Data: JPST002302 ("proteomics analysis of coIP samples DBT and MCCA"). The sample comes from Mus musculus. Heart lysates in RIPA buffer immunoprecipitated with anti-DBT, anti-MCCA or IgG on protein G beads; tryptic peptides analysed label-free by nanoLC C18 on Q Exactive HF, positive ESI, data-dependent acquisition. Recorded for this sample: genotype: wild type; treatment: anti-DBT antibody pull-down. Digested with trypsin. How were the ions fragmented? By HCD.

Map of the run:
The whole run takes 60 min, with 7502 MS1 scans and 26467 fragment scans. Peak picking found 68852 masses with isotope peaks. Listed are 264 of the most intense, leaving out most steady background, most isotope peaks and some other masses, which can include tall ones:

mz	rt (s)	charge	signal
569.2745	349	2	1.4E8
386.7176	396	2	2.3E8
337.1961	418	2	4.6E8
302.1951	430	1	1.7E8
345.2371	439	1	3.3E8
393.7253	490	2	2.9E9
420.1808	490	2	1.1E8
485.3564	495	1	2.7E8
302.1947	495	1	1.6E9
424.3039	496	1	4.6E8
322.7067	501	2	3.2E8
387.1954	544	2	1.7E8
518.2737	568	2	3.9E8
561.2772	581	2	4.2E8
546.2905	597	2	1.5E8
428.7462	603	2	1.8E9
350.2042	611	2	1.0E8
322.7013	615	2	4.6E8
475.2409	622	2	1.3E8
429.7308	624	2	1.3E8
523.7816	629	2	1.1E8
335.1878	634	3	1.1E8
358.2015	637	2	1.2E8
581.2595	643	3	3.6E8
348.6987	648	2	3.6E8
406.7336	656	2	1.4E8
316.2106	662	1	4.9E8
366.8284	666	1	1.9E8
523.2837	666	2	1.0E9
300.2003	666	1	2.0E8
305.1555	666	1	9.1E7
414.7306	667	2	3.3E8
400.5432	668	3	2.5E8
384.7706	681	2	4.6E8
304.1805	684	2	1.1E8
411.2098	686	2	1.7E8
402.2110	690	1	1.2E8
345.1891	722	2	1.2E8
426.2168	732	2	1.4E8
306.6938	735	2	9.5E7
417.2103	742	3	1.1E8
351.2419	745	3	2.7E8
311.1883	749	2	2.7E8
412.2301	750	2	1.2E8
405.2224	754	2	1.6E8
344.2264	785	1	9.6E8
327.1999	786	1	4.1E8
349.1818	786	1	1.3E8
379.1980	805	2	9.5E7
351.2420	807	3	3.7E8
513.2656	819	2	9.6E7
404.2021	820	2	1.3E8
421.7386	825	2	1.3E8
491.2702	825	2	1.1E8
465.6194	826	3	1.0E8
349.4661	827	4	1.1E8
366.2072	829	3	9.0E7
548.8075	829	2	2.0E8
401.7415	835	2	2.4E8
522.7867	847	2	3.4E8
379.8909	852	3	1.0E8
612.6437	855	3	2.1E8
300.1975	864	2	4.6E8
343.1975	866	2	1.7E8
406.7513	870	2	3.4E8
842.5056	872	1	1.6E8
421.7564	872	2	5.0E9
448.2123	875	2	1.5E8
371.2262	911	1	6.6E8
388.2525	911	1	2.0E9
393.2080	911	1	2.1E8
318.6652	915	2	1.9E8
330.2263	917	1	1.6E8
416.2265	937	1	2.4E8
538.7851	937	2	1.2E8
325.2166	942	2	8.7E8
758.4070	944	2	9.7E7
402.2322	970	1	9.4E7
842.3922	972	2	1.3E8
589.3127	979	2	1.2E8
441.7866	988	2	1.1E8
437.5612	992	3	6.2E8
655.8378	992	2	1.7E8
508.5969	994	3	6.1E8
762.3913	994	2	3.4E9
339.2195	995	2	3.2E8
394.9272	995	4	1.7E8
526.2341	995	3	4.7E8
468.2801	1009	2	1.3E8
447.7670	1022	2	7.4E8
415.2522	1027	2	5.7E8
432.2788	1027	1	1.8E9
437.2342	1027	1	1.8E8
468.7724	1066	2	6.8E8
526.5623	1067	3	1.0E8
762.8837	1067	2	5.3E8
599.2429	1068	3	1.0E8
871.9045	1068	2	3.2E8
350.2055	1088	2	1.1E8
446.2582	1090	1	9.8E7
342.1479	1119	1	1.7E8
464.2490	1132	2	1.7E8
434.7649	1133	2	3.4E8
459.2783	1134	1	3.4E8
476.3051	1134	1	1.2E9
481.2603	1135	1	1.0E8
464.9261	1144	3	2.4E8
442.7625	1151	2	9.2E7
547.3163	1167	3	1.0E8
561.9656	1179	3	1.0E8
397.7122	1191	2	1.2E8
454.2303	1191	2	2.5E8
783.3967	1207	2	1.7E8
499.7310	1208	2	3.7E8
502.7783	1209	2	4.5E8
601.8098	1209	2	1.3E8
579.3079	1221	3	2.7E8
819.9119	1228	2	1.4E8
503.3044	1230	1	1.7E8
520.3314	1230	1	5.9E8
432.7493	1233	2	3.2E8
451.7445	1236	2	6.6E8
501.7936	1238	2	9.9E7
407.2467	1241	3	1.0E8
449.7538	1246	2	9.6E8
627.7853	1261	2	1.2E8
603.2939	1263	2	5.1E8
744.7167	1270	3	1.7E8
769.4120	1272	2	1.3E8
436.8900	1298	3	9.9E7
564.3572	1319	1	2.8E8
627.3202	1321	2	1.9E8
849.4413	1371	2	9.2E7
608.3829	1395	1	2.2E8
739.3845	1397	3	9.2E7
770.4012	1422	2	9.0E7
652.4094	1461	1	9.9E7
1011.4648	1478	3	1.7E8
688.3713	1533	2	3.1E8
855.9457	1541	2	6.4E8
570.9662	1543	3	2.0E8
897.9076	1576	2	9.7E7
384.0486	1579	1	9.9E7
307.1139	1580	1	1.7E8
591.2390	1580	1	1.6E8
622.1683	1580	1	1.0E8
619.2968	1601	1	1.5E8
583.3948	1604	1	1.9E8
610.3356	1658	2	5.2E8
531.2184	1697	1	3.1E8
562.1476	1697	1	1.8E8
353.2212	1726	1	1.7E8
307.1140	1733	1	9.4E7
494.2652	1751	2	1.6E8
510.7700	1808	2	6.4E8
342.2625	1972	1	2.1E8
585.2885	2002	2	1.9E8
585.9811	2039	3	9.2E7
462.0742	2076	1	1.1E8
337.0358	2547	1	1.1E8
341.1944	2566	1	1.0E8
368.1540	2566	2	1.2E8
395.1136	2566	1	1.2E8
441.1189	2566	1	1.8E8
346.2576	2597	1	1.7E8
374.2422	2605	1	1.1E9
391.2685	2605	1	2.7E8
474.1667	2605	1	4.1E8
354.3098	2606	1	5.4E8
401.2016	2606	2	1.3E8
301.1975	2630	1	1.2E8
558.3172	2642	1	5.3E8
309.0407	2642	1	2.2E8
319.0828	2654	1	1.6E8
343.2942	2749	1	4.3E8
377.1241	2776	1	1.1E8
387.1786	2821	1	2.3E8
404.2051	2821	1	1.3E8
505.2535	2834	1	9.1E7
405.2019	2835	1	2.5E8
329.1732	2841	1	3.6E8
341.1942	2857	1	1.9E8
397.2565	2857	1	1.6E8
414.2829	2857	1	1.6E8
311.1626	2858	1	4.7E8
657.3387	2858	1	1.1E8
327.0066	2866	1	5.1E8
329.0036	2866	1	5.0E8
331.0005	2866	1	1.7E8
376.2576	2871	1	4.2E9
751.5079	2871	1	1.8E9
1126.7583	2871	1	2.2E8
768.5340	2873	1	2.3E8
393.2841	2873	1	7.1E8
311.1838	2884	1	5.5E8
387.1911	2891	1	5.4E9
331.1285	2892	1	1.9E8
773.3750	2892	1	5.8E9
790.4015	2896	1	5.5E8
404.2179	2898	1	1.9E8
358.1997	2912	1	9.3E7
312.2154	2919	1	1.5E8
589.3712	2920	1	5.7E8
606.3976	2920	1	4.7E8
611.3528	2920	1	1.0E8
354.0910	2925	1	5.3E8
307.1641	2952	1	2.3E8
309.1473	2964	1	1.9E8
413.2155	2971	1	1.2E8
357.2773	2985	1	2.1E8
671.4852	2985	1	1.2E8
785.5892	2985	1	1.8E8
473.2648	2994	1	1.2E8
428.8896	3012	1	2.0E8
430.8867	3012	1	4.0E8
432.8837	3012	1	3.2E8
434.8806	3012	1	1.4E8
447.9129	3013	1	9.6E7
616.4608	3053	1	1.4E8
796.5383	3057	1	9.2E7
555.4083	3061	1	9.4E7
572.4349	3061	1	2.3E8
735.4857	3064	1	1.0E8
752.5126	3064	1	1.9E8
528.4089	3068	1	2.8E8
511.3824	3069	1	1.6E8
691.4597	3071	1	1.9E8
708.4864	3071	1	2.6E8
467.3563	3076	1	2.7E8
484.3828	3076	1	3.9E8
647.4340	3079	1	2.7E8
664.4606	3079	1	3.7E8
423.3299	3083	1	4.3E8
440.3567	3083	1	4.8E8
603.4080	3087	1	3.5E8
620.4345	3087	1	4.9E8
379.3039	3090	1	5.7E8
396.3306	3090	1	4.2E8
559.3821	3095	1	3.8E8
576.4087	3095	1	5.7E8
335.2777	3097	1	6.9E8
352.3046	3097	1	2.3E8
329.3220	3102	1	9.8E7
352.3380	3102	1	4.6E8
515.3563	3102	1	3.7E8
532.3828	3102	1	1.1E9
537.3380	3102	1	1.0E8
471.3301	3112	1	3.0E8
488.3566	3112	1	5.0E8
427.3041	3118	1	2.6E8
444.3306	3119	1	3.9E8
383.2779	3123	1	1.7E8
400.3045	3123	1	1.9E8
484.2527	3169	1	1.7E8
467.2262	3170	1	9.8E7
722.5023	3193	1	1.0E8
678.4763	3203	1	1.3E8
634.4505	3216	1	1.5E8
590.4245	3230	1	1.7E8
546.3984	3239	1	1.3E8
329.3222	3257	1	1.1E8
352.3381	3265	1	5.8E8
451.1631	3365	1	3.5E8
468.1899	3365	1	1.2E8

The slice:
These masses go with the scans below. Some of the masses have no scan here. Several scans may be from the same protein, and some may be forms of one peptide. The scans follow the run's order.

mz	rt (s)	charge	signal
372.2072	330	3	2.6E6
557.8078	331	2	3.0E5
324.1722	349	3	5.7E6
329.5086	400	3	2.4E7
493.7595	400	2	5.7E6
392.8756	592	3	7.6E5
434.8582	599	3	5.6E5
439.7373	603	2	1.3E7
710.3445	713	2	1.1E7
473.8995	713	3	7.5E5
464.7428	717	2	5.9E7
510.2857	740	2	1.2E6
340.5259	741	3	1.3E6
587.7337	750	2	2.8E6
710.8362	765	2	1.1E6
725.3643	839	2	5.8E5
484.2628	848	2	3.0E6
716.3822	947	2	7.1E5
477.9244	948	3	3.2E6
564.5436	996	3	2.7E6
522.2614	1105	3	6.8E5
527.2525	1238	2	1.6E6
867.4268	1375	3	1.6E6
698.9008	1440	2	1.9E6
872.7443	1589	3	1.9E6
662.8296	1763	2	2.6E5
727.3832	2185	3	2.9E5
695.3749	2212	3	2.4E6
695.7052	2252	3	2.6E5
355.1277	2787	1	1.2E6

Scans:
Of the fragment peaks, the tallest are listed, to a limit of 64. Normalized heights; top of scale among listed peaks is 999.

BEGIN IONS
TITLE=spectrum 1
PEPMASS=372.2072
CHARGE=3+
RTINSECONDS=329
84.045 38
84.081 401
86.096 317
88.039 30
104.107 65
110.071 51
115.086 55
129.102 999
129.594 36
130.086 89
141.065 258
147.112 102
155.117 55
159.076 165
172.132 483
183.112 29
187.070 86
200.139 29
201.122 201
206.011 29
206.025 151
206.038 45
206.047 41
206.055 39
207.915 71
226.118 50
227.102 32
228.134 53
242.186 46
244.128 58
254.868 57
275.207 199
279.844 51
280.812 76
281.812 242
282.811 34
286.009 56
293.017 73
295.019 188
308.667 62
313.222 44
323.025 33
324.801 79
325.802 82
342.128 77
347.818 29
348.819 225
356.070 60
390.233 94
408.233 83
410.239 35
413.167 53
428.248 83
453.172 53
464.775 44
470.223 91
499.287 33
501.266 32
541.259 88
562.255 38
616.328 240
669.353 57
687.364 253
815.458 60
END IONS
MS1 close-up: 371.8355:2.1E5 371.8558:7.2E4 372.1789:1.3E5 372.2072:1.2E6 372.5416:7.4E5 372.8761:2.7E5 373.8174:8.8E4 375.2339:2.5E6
Annotation:
mz,ion
147.112,y1 +K
275.207,y2 +K
390.233,y3 +D
616.328,y5 +PE
308.667,y5++
687.364,y6 +A
815.458,y7 +K
408.233,y7++
464.775,y8++ +I
187.070,b2 +AD
428.248,b4 +IK
499.287,b5 +A
129.102,y1-H2O
130.086,y1-NH3
129.594,y2-NH3++
501.266,y4-H2O
669.353,y6-H2O
410.239,b4-H2O
159.076,a2
313.222,internal-IKA
342.128,internal-PED
413.167,internal-APED
470.223,internal-PEDK
84.045,imm(E-H2O)
84.081,imm(K-NH3)
86.096,imm(L/I)
88.039,imm(D)
Best candidate: ADIKAPEDKK [99%]
From: ATP synthase F(1) complex subunit gamma, mitochondrial (Atp5f1c, Q91VR2)

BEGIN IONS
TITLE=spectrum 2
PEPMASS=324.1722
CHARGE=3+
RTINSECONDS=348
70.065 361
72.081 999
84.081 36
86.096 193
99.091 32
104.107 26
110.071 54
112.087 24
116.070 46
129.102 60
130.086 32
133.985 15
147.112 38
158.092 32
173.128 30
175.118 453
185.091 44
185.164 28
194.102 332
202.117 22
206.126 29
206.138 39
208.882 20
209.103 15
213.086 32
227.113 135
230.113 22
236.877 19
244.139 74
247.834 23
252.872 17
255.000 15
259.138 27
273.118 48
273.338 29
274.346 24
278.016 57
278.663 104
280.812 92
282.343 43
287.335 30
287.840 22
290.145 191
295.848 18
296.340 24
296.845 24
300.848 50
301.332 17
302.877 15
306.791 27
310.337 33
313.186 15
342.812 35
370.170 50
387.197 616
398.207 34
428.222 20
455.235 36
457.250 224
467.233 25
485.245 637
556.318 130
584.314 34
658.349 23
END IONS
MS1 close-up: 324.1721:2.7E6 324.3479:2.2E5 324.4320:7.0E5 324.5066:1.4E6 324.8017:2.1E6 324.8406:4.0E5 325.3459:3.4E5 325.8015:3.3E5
Annotation: -
Best candidate: unassigned

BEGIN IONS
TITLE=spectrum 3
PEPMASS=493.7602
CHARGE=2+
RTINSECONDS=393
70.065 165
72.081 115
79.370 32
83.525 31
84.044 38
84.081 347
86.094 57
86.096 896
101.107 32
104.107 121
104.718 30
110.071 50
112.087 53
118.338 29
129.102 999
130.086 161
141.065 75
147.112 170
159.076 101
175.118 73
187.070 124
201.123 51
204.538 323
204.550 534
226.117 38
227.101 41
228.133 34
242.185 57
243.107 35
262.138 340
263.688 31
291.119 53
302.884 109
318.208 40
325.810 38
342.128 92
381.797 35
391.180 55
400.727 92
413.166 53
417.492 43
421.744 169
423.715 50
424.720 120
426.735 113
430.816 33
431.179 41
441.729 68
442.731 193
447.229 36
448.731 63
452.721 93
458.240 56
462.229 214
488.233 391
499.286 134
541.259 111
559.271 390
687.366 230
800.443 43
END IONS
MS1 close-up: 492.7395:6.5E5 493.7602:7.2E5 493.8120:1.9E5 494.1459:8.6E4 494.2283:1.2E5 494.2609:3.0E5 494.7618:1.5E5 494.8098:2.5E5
Against scan 1, this peptide measures about 128.09 Da lighter. Recurring here: scan 1's b2, b5 and y1. Shifted by that mass, divided by the ion's charge: that scan's y3 to 262.138 (y2 here), y5 to 488.233 (y4 here), y6 to 559.271 (y5 here), y7 to 687.366 (y6 here), y8++ to 400.727 (y7++ here).
Annotation:
mz,ion
147.112,y1 +K
262.138,y2 +D
391.180,y3 +E
488.233,y4 +P
559.271,y5 +A
687.366,y6 +K
800.443,y7 +I
400.727,y7++
458.240,y8++ +D
187.070,b2 +AD
499.286,b5 +IKA
129.102,y1-H2O
130.086,y1-NH3
541.259,y5-H2O
159.076,a2
227.101,internal-PE
242.185,internal-IK
342.128,internal-PED
413.166,internal-APED
70.065,imm(P)
84.044,imm(E-H2O)
84.081,imm(K-NH3)
86.096,imm(L/I)
101.107,imm(K)
Best candidate: ADIKAPEDK [99%]
From: ATP synthase F(1) complex subunit gamma, mitochondrial (Atp5f1c, Q91VR2)

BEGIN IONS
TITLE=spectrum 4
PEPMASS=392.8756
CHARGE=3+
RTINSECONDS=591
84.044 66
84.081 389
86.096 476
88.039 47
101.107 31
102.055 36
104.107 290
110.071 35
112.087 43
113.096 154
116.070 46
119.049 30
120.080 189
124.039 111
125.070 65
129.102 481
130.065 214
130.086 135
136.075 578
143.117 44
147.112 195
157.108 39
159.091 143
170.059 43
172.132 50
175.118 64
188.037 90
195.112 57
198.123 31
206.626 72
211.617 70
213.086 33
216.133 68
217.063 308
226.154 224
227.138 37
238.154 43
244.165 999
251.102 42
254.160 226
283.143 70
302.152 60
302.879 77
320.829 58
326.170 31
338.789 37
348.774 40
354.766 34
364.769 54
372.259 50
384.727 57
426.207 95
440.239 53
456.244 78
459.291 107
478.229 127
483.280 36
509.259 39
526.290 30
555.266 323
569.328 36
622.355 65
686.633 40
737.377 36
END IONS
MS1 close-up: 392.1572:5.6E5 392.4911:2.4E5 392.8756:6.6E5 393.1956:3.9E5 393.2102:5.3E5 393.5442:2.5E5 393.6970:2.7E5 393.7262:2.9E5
Annotation:
mz,ion
147.112,y1 +K
244.165,y2 +P
372.259,y3 +K
459.291,y4 +S
622.355,y5 +Y
737.377,y6 +D
254.160,b2 +RP
440.239,b3 +W
555.266,b4 +D
129.102,y1-H2O
130.086,y1-NH3
226.154,y2-H2O
227.138,y2-NH3
211.617,b3-H2O++
84.081,imm(K-NH3)
88.039,imm(D)
101.107,imm(K)
112.087,imm(R-NH3)
136.075,imm(Y)
159.091,imm(W)
Best candidate: RPWDYSKPK [99%]
From: Large ribosomal subunit protein mL44 (Mrpl44, Q9CY73)

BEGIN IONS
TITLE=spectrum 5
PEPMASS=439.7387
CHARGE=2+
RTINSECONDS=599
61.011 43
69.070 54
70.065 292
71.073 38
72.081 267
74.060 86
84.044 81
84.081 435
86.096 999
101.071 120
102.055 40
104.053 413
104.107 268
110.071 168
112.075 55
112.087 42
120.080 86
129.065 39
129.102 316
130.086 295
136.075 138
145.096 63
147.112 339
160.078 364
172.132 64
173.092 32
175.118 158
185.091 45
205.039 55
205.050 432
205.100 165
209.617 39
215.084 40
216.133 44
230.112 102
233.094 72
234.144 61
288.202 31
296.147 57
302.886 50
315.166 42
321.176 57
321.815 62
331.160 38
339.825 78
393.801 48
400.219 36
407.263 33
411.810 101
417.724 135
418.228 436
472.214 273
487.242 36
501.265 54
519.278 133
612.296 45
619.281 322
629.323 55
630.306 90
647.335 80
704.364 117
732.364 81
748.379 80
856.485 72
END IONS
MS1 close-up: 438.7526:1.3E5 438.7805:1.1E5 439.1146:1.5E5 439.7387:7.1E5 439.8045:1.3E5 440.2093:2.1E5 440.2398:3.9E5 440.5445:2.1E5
Annotation:
mz,ion
147.112,y1 +K
407.263,y3 +FI
472.214,b4
619.281,b5 +F
732.364,b6 +I
129.102,y1-H2O
130.086,y1-NH3
84.044,imm(E-H2O)
84.081,imm(K-NH3)
86.096,imm(L/I)
102.055,imm(E)
112.087,imm(R-NH3)
120.080,imm(F)
Best candidate: AREDFIK [60%]

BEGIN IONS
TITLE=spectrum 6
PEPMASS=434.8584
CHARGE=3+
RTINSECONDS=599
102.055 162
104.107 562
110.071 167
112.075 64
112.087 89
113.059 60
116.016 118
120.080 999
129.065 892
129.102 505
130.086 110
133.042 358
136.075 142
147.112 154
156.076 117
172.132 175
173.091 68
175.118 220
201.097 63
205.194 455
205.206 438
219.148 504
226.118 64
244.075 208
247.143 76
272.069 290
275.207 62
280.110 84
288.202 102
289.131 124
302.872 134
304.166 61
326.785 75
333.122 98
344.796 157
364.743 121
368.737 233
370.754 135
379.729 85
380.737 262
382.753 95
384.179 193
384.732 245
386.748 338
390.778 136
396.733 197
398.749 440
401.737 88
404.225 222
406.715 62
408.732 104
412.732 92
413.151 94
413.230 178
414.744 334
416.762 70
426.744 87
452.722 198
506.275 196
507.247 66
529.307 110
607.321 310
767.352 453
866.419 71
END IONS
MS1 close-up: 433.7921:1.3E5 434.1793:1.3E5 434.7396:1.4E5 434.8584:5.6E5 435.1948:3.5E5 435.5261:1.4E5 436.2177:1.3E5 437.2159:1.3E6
Annotation:
mz,ion
147.112,y1 +K
275.207,y2 +K
506.275,y4 +AC[Carbamidomethyl]
607.321,y5 +T
304.166,y5++
767.352,y6 +C[Carbamidomethyl]
384.179,y6++
866.419,y7 +V
507.247,y8++ +F
129.102,y1-H2O
130.086,y1-NH3
272.069,b2-H2O
102.055,a1
333.122,internal-C[Carbamidomethyl]TA
120.080,imm(F)
133.042,imm(C(cam))
Best candidate: EC[Carbamidomethyl]FVC[Carbamidomethyl]TAC[Carbamidomethyl]KK [99%]
From: Four and a half LIM domains protein 2 (Fhl2, O70433)

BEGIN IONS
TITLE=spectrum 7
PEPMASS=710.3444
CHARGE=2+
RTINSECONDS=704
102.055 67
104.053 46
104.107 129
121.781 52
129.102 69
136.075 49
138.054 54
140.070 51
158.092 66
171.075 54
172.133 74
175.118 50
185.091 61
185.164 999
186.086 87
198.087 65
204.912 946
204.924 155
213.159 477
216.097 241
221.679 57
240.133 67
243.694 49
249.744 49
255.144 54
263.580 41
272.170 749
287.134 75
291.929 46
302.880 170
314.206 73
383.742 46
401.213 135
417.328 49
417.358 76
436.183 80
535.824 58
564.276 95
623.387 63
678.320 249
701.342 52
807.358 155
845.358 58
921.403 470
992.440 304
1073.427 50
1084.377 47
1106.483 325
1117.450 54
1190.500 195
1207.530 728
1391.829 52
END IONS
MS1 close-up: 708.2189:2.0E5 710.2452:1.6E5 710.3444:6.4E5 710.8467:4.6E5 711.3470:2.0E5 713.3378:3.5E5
Annotation:
mz,ion
175.118,y1 +R
272.170,y2 +P
401.213,y3 +E
564.276,y4 +Y
678.320,y5 +N
807.358,y6 +E
921.403,y7 +N
992.440,y8 +A
1106.483,y9 +N
1207.530,y10 +T
213.159,b2 +VI
314.206,b3 +T
158.092,y1-NH3
255.144,y2-NH3
1190.500,y10-NH3
185.164,a2
701.342,precursor-H2O++
186.086,internal-NA
198.087,internal-TN-H2O
216.097,internal-TN
287.134,internal-TNA
102.055,imm(E)
136.075,imm(Y)
Best candidate: VITNANENYEPR [99%]
From: Complement C1q subcomponent subunit B (C1qb, P14106)

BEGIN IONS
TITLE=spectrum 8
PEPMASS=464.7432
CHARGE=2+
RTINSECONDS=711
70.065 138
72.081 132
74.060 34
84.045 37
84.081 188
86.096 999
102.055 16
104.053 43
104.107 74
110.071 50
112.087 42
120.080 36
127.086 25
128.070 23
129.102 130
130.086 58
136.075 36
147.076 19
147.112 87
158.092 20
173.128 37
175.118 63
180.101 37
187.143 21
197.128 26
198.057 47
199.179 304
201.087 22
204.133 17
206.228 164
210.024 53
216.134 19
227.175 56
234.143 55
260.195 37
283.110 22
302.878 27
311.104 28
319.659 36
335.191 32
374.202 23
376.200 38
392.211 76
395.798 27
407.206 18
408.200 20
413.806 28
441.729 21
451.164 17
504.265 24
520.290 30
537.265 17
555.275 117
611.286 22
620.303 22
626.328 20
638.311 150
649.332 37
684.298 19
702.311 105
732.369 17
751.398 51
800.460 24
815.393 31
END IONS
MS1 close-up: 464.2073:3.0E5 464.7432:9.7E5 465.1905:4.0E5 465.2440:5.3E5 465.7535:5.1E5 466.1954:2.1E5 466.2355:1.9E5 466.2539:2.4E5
Annotation:
mz,ion
147.112,y1 +K
335.191,y3 +ST
392.211,y4 +G
702.311,y6 +FM[Dioxidation]
815.393,y7 +I
408.200,y7++
227.175,b2 +II
129.102,y1-H2O
130.086,y1-NH3
374.202,y4-H2O
684.298,y6-H2O
199.179,a2
283.110,internal-FM[Dioxidation]-CO
311.104,internal-FM[Dioxidation]
74.060,imm(T)
84.081,imm(K-NH3)
86.096,imm(L/I)
104.053,imm(M)
120.080,imm(F)
Best candidate: IIFM[Dioxidation]GSTK [70%]
From: SET domain containing 3 (Setd3, D6RCY6), if the peptide is right

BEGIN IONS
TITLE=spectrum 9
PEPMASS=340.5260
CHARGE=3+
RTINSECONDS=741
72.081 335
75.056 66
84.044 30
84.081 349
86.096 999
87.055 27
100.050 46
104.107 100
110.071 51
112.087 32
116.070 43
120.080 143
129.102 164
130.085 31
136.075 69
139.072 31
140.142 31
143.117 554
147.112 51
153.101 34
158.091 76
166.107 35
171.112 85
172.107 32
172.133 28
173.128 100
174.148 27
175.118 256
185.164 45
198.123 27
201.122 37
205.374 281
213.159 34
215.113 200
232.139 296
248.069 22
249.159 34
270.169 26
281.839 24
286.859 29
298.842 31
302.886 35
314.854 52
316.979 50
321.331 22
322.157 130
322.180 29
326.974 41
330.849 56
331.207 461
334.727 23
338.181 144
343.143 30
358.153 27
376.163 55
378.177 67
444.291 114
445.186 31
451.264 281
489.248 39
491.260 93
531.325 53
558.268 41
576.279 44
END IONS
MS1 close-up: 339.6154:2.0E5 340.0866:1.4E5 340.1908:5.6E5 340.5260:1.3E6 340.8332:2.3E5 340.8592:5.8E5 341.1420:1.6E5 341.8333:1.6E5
Annotation:
mz,ion
175.118,y1 +R
232.139,y2 +G
331.207,y3 +V
166.107,y3++
444.291,y4 +L
531.325,y5 +S
376.163,b3 +KC[Carbamidomethyl]S
489.248,b4 +L
576.279,b5 +S
158.091,y1-NH3
215.113,y2-NH3
358.153,b3-H2O
558.268,b5-H2O
173.128,internal-SL-CO
185.164,internal-LV-CO
201.122,internal-SL
213.159,internal-LV
248.069,internal-C[Carbamidomethyl]S
72.081,imm(V)
84.081,imm(K-NH3)
86.096,imm(L/I)
112.087,imm(R-NH3)
Best candidate: KC[Carbamidomethyl]SLSLVGR [99%]
From: Four and a half LIM domains protein 2 (Fhl2, O70433)

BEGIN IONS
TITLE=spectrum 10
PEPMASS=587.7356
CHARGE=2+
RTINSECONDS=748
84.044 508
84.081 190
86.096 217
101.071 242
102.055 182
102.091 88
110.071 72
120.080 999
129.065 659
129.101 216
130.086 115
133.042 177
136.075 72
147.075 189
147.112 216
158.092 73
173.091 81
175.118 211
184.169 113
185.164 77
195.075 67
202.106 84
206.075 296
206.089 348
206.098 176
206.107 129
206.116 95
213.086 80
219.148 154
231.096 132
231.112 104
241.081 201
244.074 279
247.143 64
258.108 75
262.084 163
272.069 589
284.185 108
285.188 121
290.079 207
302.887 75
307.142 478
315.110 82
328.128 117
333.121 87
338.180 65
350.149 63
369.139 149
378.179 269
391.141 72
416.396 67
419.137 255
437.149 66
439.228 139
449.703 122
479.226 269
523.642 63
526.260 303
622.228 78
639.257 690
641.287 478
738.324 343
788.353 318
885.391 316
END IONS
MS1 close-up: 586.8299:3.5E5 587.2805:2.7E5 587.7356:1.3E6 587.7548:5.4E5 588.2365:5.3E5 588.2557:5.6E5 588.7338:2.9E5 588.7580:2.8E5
Against scan 6, the neutral mass is about 128.10 Da lighter. Recurring here: scan 6's y1. Moved by the same mass: that scan's y4 to 378.179 (y3 here), y5 to 479.226 (y4 here), y6 to 639.257 (y5 here), y7 to 738.324 (y6 here).
Annotation:
mz,ion
147.112,y1 +K
307.142,y2 +C[Carbamidomethyl]
378.179,y3 +A
479.226,y4 +T
639.257,y5 +C[Carbamidomethyl]
738.324,y6 +V
885.391,y7 +F
290.079,b2 +EC[Carbamidomethyl]
437.149,b3 +F
129.101,y1-H2O
130.086,y1-NH3
231.112,y4-H2O++
622.228,y5-NH3
272.069,b2-H2O
419.137,b3-H2O
102.055,a1
262.084,a2
173.091,internal-TA
219.148,internal-FV-CO
247.143,internal-FV
315.110,internal-C[Carbamidomethyl]TA-H2O
333.121,internal-C[Carbamidomethyl]TA
84.044,imm(E-H2O)
84.081,imm(K-NH3)
120.080,imm(F)
133.042,imm(C(cam))
Best candidate: EC[Carbamidomethyl]FVC[Carbamidomethyl]TAC[Carbamidomethyl]K [99%]
From: Four and a half LIM domains protein 2 (Fhl2, O70433)

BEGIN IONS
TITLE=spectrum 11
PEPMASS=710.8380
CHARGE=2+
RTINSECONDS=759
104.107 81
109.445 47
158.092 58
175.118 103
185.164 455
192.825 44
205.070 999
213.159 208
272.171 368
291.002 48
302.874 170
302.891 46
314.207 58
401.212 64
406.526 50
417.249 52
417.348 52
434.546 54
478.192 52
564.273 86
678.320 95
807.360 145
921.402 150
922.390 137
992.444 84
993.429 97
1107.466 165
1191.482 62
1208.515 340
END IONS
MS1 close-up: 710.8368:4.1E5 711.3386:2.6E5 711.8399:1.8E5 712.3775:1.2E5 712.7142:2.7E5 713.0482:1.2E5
Against scan 7, this peptide measures about 0.99 Da heavier. Recurring here: scan 7's b2, b3, y1, y2, y3, y4, y5 and y6. Moved by the same mass: that scan's y7 to 922.390, y8 to 993.429, y9 to 1107.466, y10 to 1208.515.
Annotation:
mz,ion
175.118,y1 +R
272.171,y2 +P
401.212,y3 +E
564.273,y4 +Y
678.320,y5 +N
807.360,y6 +E
922.390,y7 +N[Deamidated]
993.429,y8 +A
1107.466,y9 +N
1208.515,y10 +T
213.159,b2 +VI
314.207,b3 +T
158.092,y1-NH3
1191.482,y10-NH3
185.164,a2
Best candidate: VITNAN[Deamidated]ENYEPR [70%]; VITN[Deamidated]ANENYEPR [30%]
The doubt is over which residue is modified.
From: Complement C1q subcomponent subunit B (C1qb, P14106)

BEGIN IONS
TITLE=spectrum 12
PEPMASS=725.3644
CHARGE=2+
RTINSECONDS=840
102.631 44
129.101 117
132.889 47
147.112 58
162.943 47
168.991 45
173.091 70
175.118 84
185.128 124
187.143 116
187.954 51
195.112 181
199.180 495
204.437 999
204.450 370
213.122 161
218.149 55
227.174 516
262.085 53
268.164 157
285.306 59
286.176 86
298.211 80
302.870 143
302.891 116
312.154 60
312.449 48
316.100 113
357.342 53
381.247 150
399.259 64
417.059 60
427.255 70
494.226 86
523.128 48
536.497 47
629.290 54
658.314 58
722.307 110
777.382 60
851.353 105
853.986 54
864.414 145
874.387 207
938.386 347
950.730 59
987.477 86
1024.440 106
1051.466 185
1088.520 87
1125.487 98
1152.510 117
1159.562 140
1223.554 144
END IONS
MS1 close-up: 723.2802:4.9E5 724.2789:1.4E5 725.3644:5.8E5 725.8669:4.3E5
Annotation:
mz,ion
147.112,y1 +K
218.149,y2 +A
494.226,y4 +M[Oxidation]E
722.307,y6 +NN
851.353,y7 +E
938.386,y8 +S
1051.466,y9 +L
1152.510,y10 +T
1223.554,y11 +A
227.174,b2 +IL
298.211,b3 +A
399.259,b4 +T
129.101,y1-H2O
658.314,y6-CH4SO
874.387,y8-CH4SO
1088.520,y10-CH4SO
381.247,b4-H2O
199.180,a2
268.164,internal-LAT-H2O
286.176,internal-LAT
Best candidate: ILATLSENNM[Oxidation]EAK [99%]
From: Large ribosomal subunit protein mL46 (Mrpl46, Q9EQI8)

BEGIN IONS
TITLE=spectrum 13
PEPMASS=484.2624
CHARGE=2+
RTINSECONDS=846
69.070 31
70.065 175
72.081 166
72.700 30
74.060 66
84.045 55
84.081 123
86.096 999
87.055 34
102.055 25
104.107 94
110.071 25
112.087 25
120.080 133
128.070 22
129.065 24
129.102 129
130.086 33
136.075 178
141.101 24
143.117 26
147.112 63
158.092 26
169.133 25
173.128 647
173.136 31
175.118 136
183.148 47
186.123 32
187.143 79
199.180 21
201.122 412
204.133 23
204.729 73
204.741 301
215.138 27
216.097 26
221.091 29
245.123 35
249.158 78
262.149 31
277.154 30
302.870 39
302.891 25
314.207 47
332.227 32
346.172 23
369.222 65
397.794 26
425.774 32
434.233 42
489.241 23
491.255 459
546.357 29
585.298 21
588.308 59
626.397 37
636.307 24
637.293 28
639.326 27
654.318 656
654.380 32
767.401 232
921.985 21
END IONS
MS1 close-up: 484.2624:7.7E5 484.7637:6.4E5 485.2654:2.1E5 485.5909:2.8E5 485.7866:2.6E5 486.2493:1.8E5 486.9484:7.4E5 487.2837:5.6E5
Annotation:
mz,ion
175.118,y1 +R
654.318,y6
767.401,y7 +L
201.122,b2 +TV
314.207,b3 +L
639.326,b6 +P[Oxidation]PD
158.092,y1-NH3
636.307,y6-H2O
637.293,y6-NH3
74.060,a1
173.128,a2
70.065,imm(P)
72.081,imm(V)
86.096,imm(L/I)
112.087,imm(R-NH3)
Best candidate: TVLP[Oxidation]PDGPR [15%]; TVLPP[Oxidation]DGPR [15%]; TVLPPDGP[Oxidation]R [10%]
The doubt is over which residue is modified.
From: Serotransferrin (Tf, Q921I1), if the peptide is right

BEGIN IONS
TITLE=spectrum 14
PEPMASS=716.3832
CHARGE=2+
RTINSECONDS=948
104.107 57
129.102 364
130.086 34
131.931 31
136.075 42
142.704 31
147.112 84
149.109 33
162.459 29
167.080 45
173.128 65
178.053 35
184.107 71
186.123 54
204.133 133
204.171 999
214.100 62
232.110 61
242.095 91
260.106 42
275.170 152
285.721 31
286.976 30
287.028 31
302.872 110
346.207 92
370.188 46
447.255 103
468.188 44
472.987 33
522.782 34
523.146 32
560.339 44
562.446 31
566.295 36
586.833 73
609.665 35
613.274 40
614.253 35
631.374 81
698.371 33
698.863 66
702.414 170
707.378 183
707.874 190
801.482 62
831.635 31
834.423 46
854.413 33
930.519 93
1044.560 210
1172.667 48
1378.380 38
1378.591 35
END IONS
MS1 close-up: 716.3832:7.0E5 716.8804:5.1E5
Annotation:
mz,ion
147.112,y1 +K
204.133,y2 +G
275.170,y3 +A
346.207,y4 +A
447.255,y5 +T
560.339,y6 +L
631.374,y7 +A
702.414,y8 +A
801.482,y9 +V
930.519,y10 +E
1044.560,y11 +N
522.782,y11++
1172.667,y12 +K
586.833,y12++
260.106,b2 +QM
129.102,y1-H2O
130.086,y1-NH3
186.123,y2-H2O
242.095,b2-H2O
370.188,b3-H2O
613.274,b5-H2O
614.253,b5-NH3
854.413,b8-H2O
232.110,a2
707.378,precursor-H2O++
707.874,precursor-NH3++
Best candidate: QMKNEVAALTAAGK [99%]
From: ATP synthase F(1) complex subunit gamma, mitochondrial (Atp5f1c, Q91VR2)

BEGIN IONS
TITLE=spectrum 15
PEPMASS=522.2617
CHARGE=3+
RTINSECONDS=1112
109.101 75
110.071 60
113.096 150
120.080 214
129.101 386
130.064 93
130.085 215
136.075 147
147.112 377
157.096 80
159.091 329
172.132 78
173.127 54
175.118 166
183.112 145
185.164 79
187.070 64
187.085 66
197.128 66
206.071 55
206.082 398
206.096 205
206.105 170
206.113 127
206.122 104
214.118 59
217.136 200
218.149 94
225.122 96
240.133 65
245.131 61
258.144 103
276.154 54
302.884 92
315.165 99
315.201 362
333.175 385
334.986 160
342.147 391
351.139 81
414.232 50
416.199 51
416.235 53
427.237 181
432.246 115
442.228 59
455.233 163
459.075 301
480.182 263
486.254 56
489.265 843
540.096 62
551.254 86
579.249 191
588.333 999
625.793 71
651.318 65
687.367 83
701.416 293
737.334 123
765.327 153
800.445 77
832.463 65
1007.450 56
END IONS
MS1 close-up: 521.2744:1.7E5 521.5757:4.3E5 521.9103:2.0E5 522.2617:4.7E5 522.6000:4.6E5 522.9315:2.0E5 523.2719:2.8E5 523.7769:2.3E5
Annotation:
mz,ion
147.112,y1 +K
218.149,y2 +A
315.201,y3 +P
687.367,y6 +EKD
800.445,y7 +I
351.139,b3 +RGD[Cation:Na]
480.182,b4 +E
579.249,b5 +V
765.327,b6 +W
1007.450,b8 +IE
625.793,b10++ +KD
129.101,y1-H2O
130.085,y1-NH3
551.254,a5
737.334,a6
486.254,internal-IEKD
159.091,imm(W)
Best candidate: RGDEVWIEKDPAK, carrying a sodium ion in place of a proton (+21.982 Da) at an undetermined site [90%]
From: Complement C1q subcomponent subunit A (C1qa, P98086)

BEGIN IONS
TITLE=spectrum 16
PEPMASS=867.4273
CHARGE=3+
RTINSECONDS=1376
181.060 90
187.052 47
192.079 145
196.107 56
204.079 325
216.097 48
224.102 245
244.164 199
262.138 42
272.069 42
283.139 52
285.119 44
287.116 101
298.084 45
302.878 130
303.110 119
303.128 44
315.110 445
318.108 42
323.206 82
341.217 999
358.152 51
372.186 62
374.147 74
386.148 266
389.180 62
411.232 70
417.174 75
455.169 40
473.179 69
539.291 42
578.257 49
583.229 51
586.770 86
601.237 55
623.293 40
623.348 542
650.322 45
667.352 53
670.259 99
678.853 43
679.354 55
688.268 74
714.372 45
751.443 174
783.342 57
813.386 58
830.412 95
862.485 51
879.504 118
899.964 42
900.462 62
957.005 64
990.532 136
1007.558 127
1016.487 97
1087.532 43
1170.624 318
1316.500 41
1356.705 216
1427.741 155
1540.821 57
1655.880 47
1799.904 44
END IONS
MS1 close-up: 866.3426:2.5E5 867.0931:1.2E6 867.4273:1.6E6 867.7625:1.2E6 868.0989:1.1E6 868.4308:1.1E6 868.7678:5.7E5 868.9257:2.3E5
Annotation:
mz,ion
667.352,y11++
1799.904,y15
900.462,y15++
372.186,b3 +NEK
783.342,b7-NH3
216.097,a2
Best candidate: NEKAPMEFGYVGIDSILEQM[Oxidation]RR via the M+1 peak [55%]
From: Septin-9 (Septin9, Q80UG5), if the peptide is right

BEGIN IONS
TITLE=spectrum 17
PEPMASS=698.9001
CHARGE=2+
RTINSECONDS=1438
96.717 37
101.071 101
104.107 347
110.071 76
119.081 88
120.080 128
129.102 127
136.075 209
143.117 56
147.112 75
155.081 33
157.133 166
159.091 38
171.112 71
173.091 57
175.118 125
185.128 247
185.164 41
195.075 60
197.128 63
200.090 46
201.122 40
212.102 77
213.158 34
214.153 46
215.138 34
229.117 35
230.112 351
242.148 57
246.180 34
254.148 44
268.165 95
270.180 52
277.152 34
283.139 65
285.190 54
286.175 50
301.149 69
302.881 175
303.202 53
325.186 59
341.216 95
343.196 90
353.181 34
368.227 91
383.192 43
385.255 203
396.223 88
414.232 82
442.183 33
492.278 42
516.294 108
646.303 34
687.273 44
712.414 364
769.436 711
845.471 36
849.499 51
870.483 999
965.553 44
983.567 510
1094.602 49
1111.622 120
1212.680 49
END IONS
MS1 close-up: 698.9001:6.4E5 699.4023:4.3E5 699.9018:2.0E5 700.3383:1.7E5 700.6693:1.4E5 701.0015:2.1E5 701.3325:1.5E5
Annotation:
mz,ion
175.118,y1 +R
385.255,y3 +PI
516.294,y4 +M
712.414,y6 +PV
769.436,y7 +G
870.483,y8 +T
983.567,y9 +L
1111.622,y10 +Q
1212.680,y11 +T
185.128,b2 +LA
286.175,b3 +T
414.232,b4 +Q
368.227,y3-NH3
965.553,y9-H2O
1094.602,y10-NH3
268.165,b3-H2O
396.223,b4-H2O
157.133,a2
155.081,internal-GP
173.091,internal-AT
197.128,internal-PV
212.102,internal-TQ-H2O
214.153,internal-QL-CO
215.138,internal-LT
230.112,internal-TQ
242.148,internal-QL
254.148,internal-GPV
283.139,internal-ATQ-H2O
301.149,internal-ATQ
325.186,internal-TQL-H2O
343.196,internal-TQL
101.071,imm(Q)
Best candidate: LATQLTGPVMPIR [99%]
From: Large ribosomal subunit protein eL13 (Rpl13, P47963)

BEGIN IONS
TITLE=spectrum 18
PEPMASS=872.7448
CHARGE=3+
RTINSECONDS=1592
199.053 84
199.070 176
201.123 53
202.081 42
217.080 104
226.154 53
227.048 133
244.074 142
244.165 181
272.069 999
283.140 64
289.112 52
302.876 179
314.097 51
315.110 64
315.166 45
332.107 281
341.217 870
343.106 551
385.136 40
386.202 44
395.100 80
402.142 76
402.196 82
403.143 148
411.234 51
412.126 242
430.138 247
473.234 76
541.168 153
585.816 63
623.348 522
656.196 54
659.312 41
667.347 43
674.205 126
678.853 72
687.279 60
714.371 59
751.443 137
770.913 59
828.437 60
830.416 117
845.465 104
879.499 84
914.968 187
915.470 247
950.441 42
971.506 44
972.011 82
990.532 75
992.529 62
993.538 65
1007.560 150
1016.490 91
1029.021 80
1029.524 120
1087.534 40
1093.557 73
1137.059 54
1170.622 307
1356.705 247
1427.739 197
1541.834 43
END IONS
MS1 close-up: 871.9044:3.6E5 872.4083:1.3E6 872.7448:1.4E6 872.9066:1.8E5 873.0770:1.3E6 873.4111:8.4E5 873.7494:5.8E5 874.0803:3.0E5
Annotation:
mz,ion
244.165,y2 +PK
341.217,y3 +P
623.348,y6 +PGQ
751.443,y7 +K
879.499,y8 +Q
1007.560,y9 +Q
1170.622,y10 +Y
585.816,y10++
1356.705,y11 +W
678.853,y11++
1427.739,y12 +A
714.371,y12++
770.913,y13++ +L
226.154,y2-H2O
990.532,y9-NH3
272.069,b2-NH3
343.106,b3-NH3
430.138,b4-NH3
199.070,internal-SE-H2O
201.123,internal-SI
217.080,internal-SE
283.140,internal-PGQ
411.234,internal-QKPG
Best candidate: C[Carbamidomethyl]QASESIGNELAWYQQKPGQPPK [90%]

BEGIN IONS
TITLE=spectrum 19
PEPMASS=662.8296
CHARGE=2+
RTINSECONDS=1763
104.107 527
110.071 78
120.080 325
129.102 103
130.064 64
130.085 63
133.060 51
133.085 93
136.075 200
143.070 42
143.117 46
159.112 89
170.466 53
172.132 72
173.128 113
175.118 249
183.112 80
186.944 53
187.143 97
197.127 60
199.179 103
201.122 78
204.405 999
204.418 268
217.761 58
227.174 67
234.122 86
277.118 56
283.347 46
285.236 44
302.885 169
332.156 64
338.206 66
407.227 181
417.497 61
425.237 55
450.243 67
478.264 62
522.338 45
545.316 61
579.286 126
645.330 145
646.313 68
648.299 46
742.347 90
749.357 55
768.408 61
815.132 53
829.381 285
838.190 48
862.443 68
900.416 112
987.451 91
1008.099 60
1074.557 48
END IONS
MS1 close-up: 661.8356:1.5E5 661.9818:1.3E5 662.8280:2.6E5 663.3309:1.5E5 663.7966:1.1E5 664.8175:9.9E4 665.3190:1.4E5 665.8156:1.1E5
Annotation:
mz,ion
175.118,y1 +R
450.243,y3 +FQ
579.286,y4 +E
742.347,y5 +Y
829.381,y6 +S
900.416,y7 +A
987.451,y8 +S
338.206,b3 +[Gln->pyro-Glu]-QLL
425.237,b4 +S
407.227,b4-H2O
478.264,b5-H2O
197.127,a2
120.080,imm(F)
136.075,imm(Y)
Best candidate: [Gln->pyro-Glu]-QLLSASYEFQR [99%]
From: m-AAA protease-interacting protein 1, mitochondrial (Maip1, Q8BHE8)

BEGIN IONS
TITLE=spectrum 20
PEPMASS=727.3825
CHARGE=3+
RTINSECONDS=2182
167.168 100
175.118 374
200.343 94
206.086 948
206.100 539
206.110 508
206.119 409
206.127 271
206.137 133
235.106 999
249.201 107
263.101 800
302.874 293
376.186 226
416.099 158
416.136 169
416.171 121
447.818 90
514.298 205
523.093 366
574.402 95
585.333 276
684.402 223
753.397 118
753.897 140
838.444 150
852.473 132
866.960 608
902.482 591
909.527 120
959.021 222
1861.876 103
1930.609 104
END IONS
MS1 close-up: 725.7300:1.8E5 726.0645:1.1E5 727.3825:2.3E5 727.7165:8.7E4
Annotation:
mz,ion
175.118,y1 +R
902.482,y15++
959.021,y16++ +L
263.101,b2 +DF
376.186,b3 +L
753.897,b12++
235.106,a2
Best candidate: DFLYRIIEELDVKPDGTR via the M+1 peak [60%]
From: Collagen, type VI, alpha 3 (Col6a3, J3QQ16), if the peptide is right

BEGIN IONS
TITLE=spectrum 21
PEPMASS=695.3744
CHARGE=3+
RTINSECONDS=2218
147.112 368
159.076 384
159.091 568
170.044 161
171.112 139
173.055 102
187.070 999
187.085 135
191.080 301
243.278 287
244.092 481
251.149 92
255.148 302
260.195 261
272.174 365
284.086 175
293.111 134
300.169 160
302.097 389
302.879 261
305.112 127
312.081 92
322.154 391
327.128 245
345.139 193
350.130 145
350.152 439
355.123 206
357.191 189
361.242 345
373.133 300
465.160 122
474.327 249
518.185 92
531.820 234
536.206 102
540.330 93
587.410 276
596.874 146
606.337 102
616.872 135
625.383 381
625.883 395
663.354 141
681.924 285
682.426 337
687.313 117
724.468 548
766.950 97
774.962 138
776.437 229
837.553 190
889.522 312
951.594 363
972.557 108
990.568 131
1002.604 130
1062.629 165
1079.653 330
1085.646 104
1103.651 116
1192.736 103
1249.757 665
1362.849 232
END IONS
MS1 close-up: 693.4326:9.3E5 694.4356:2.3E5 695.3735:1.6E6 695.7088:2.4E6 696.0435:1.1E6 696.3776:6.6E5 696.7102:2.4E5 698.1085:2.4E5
Annotation:
mz,ion
147.112,y1 +K
260.195,y2 +L
361.242,y3 +T
474.327,y4 +L
587.410,y5 +L
724.468,y6 +H
837.553,y7 +L
951.594,y8 +N
1079.653,y9 +Q
540.330,y9++
1192.736,y10 +L
596.874,y10++
1249.757,y11 +G
625.383,y11++
1362.849,y12 +L
681.924,y12++
774.962,y13++ +W
187.070,b2 +AD
244.092,b3 +G
373.133,b4 +E
1062.629,y9-NH3
531.820,y9-NH3++
616.872,y11-NH3++
355.123,b4-H2O
518.185,b5-H2O
159.076,a2
345.139,a4
171.112,internal-LG
173.055,internal-DG
251.149,internal-LH
272.174,internal-WL-CO
284.086,internal-DGE-H2O
293.111,internal-EY
300.169,internal-WL
302.097,internal-DGE
350.130,internal-GEY
357.191,internal-WLG
465.160,internal-DGEY
159.091,imm(W)
625.883,y11++ M+1
682.426,y12++ M+1
Best candidate: ADGEYWLGLQNLHLLTLK [99%]
From: Microfibril-associated glycoprotein 4 (Mfap4, Q9D1H9)

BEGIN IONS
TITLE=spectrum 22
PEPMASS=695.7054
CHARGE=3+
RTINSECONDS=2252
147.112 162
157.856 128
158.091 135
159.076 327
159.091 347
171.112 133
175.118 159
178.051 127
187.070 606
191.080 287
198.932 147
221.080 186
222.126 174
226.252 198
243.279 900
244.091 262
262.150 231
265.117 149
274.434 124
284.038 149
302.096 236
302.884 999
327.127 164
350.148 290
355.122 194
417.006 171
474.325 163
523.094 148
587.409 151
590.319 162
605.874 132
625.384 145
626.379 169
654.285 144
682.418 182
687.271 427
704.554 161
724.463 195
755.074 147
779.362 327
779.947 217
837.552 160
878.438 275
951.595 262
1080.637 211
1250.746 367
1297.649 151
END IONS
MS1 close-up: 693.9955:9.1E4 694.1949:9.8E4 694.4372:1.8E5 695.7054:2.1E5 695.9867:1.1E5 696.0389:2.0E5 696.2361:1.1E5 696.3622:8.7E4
Relative to scan 21, this peptide measures about 0.99 Da heavier. The peaks in common include that scan's b2, b3, y1, y4, y5, y6, y7 and y8. Moved by the same mass, divided by the ion's charge: that scan's y9 to 1080.637, y11 to 1250.746, y12++ to 682.418.
Annotation:
mz,ion
147.112,y1 +K
474.325,y4 +LTL
587.409,y5 +L
724.463,y6 +H
837.552,y7 +L
951.595,y8 +N
1080.637,y9 +Q[Deamidated]
1250.746,y11 +GL
682.418,y12++ +L
187.070,b2 +AD
244.091,b3 +G
355.122,b4-H2O
159.076,a2
302.096,internal-DGE
159.091,imm(W)
Best candidate: ADGEYWLGLQ[Deamidated]NLHLLTLK [95%]
From: Microfibril-associated glycoprotein 4 (Mfap4, Q9D1H9)

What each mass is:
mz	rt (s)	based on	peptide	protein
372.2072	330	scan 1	ADIKAPEDKK	Atp5f1c
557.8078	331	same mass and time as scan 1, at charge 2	ADIKAPEDKK	Atp5f1c
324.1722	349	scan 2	unassigned	-
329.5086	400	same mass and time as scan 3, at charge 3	ADIKAPEDK	Atp5f1c
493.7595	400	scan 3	ADIKAPEDK	Atp5f1c
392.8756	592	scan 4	RPWDYSKPK	Mrpl44
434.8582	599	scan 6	EC[Carbamidomethyl]FVC[Carbamidomethyl]TAC[Carbamidomethyl]KK	Fhl2
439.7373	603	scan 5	AREDFIK (uncertain)	-
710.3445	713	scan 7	VITNANENYEPR	C1qb
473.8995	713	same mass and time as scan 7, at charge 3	VITNANENYEPR	C1qb
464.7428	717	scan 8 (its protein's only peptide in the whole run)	IIFM[Dioxidation]GSTK (uncertain)	Setd3, if the peptide is right (rests on one peptide)
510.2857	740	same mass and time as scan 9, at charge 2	KC[Carbamidomethyl]SLSLVGR	Fhl2
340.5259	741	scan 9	KC[Carbamidomethyl]SLSLVGR	Fhl2
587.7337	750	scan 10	EC[Carbamidomethyl]FVC[Carbamidomethyl]TAC[Carbamidomethyl]K	Fhl2
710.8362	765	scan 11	VITNAN[Deamidated]ENYEPR (site uncertain)	C1qb
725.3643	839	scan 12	ILATLSENNM[Oxidation]EAK	Mrpl46
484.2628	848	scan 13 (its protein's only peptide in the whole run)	TVLP[Oxidation]PDGPR (only a guess)	Tf, if the peptide is right (rests on one peptide)
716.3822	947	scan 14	QMKNEVAALTAAGK	Atp5f1c
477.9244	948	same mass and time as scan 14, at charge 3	QMKNEVAALTAAGK	Atp5f1c
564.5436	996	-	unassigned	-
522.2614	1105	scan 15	RGDEVWIEKDPAK + a sodium ion in place of a proton (+21.982 Da) (site open)	C1qa
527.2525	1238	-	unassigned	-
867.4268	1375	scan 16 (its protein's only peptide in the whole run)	NEKAPMEFGYVGIDSILEQM[Oxidation]RR via the M+1 peak (uncertain)	Septin9, if the peptide is right (rests on one peptide)
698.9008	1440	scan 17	LATQLTGPVMPIR	Rpl13
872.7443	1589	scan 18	C[Carbamidomethyl]QASESIGNELAWYQQKPGQPPK	-
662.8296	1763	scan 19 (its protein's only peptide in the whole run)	[Gln->pyro-Glu]-QLLSASYEFQR	Maip1 (rests on one peptide)
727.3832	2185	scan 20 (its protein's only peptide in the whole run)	DFLYRIIEELDVKPDGTR via the M+1 peak (uncertain)	Col6a3, if the peptide is right (rests on one peptide)
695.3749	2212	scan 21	ADGEYWLGLQNLHLLTLK	Mfap4
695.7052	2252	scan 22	ADGEYWLGLQ[Deamidated]NLHLLTLK	Mfap4
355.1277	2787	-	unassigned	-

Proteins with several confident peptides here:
- Scans 1, 3 and 14: 3 peptides of ATP synthase F(1) complex subunit gamma, mitochondrial (Atp5f1c, Q91VR2). These scans cover residues 80-89 and 113-126 of its 298 residues.
- Scans 6, 9 and 10: 3 peptides of Four and a half LIM domains protein 2 (Fhl2, O70433). These scans cover residues 184-193 and 253-261 of its 279 residues.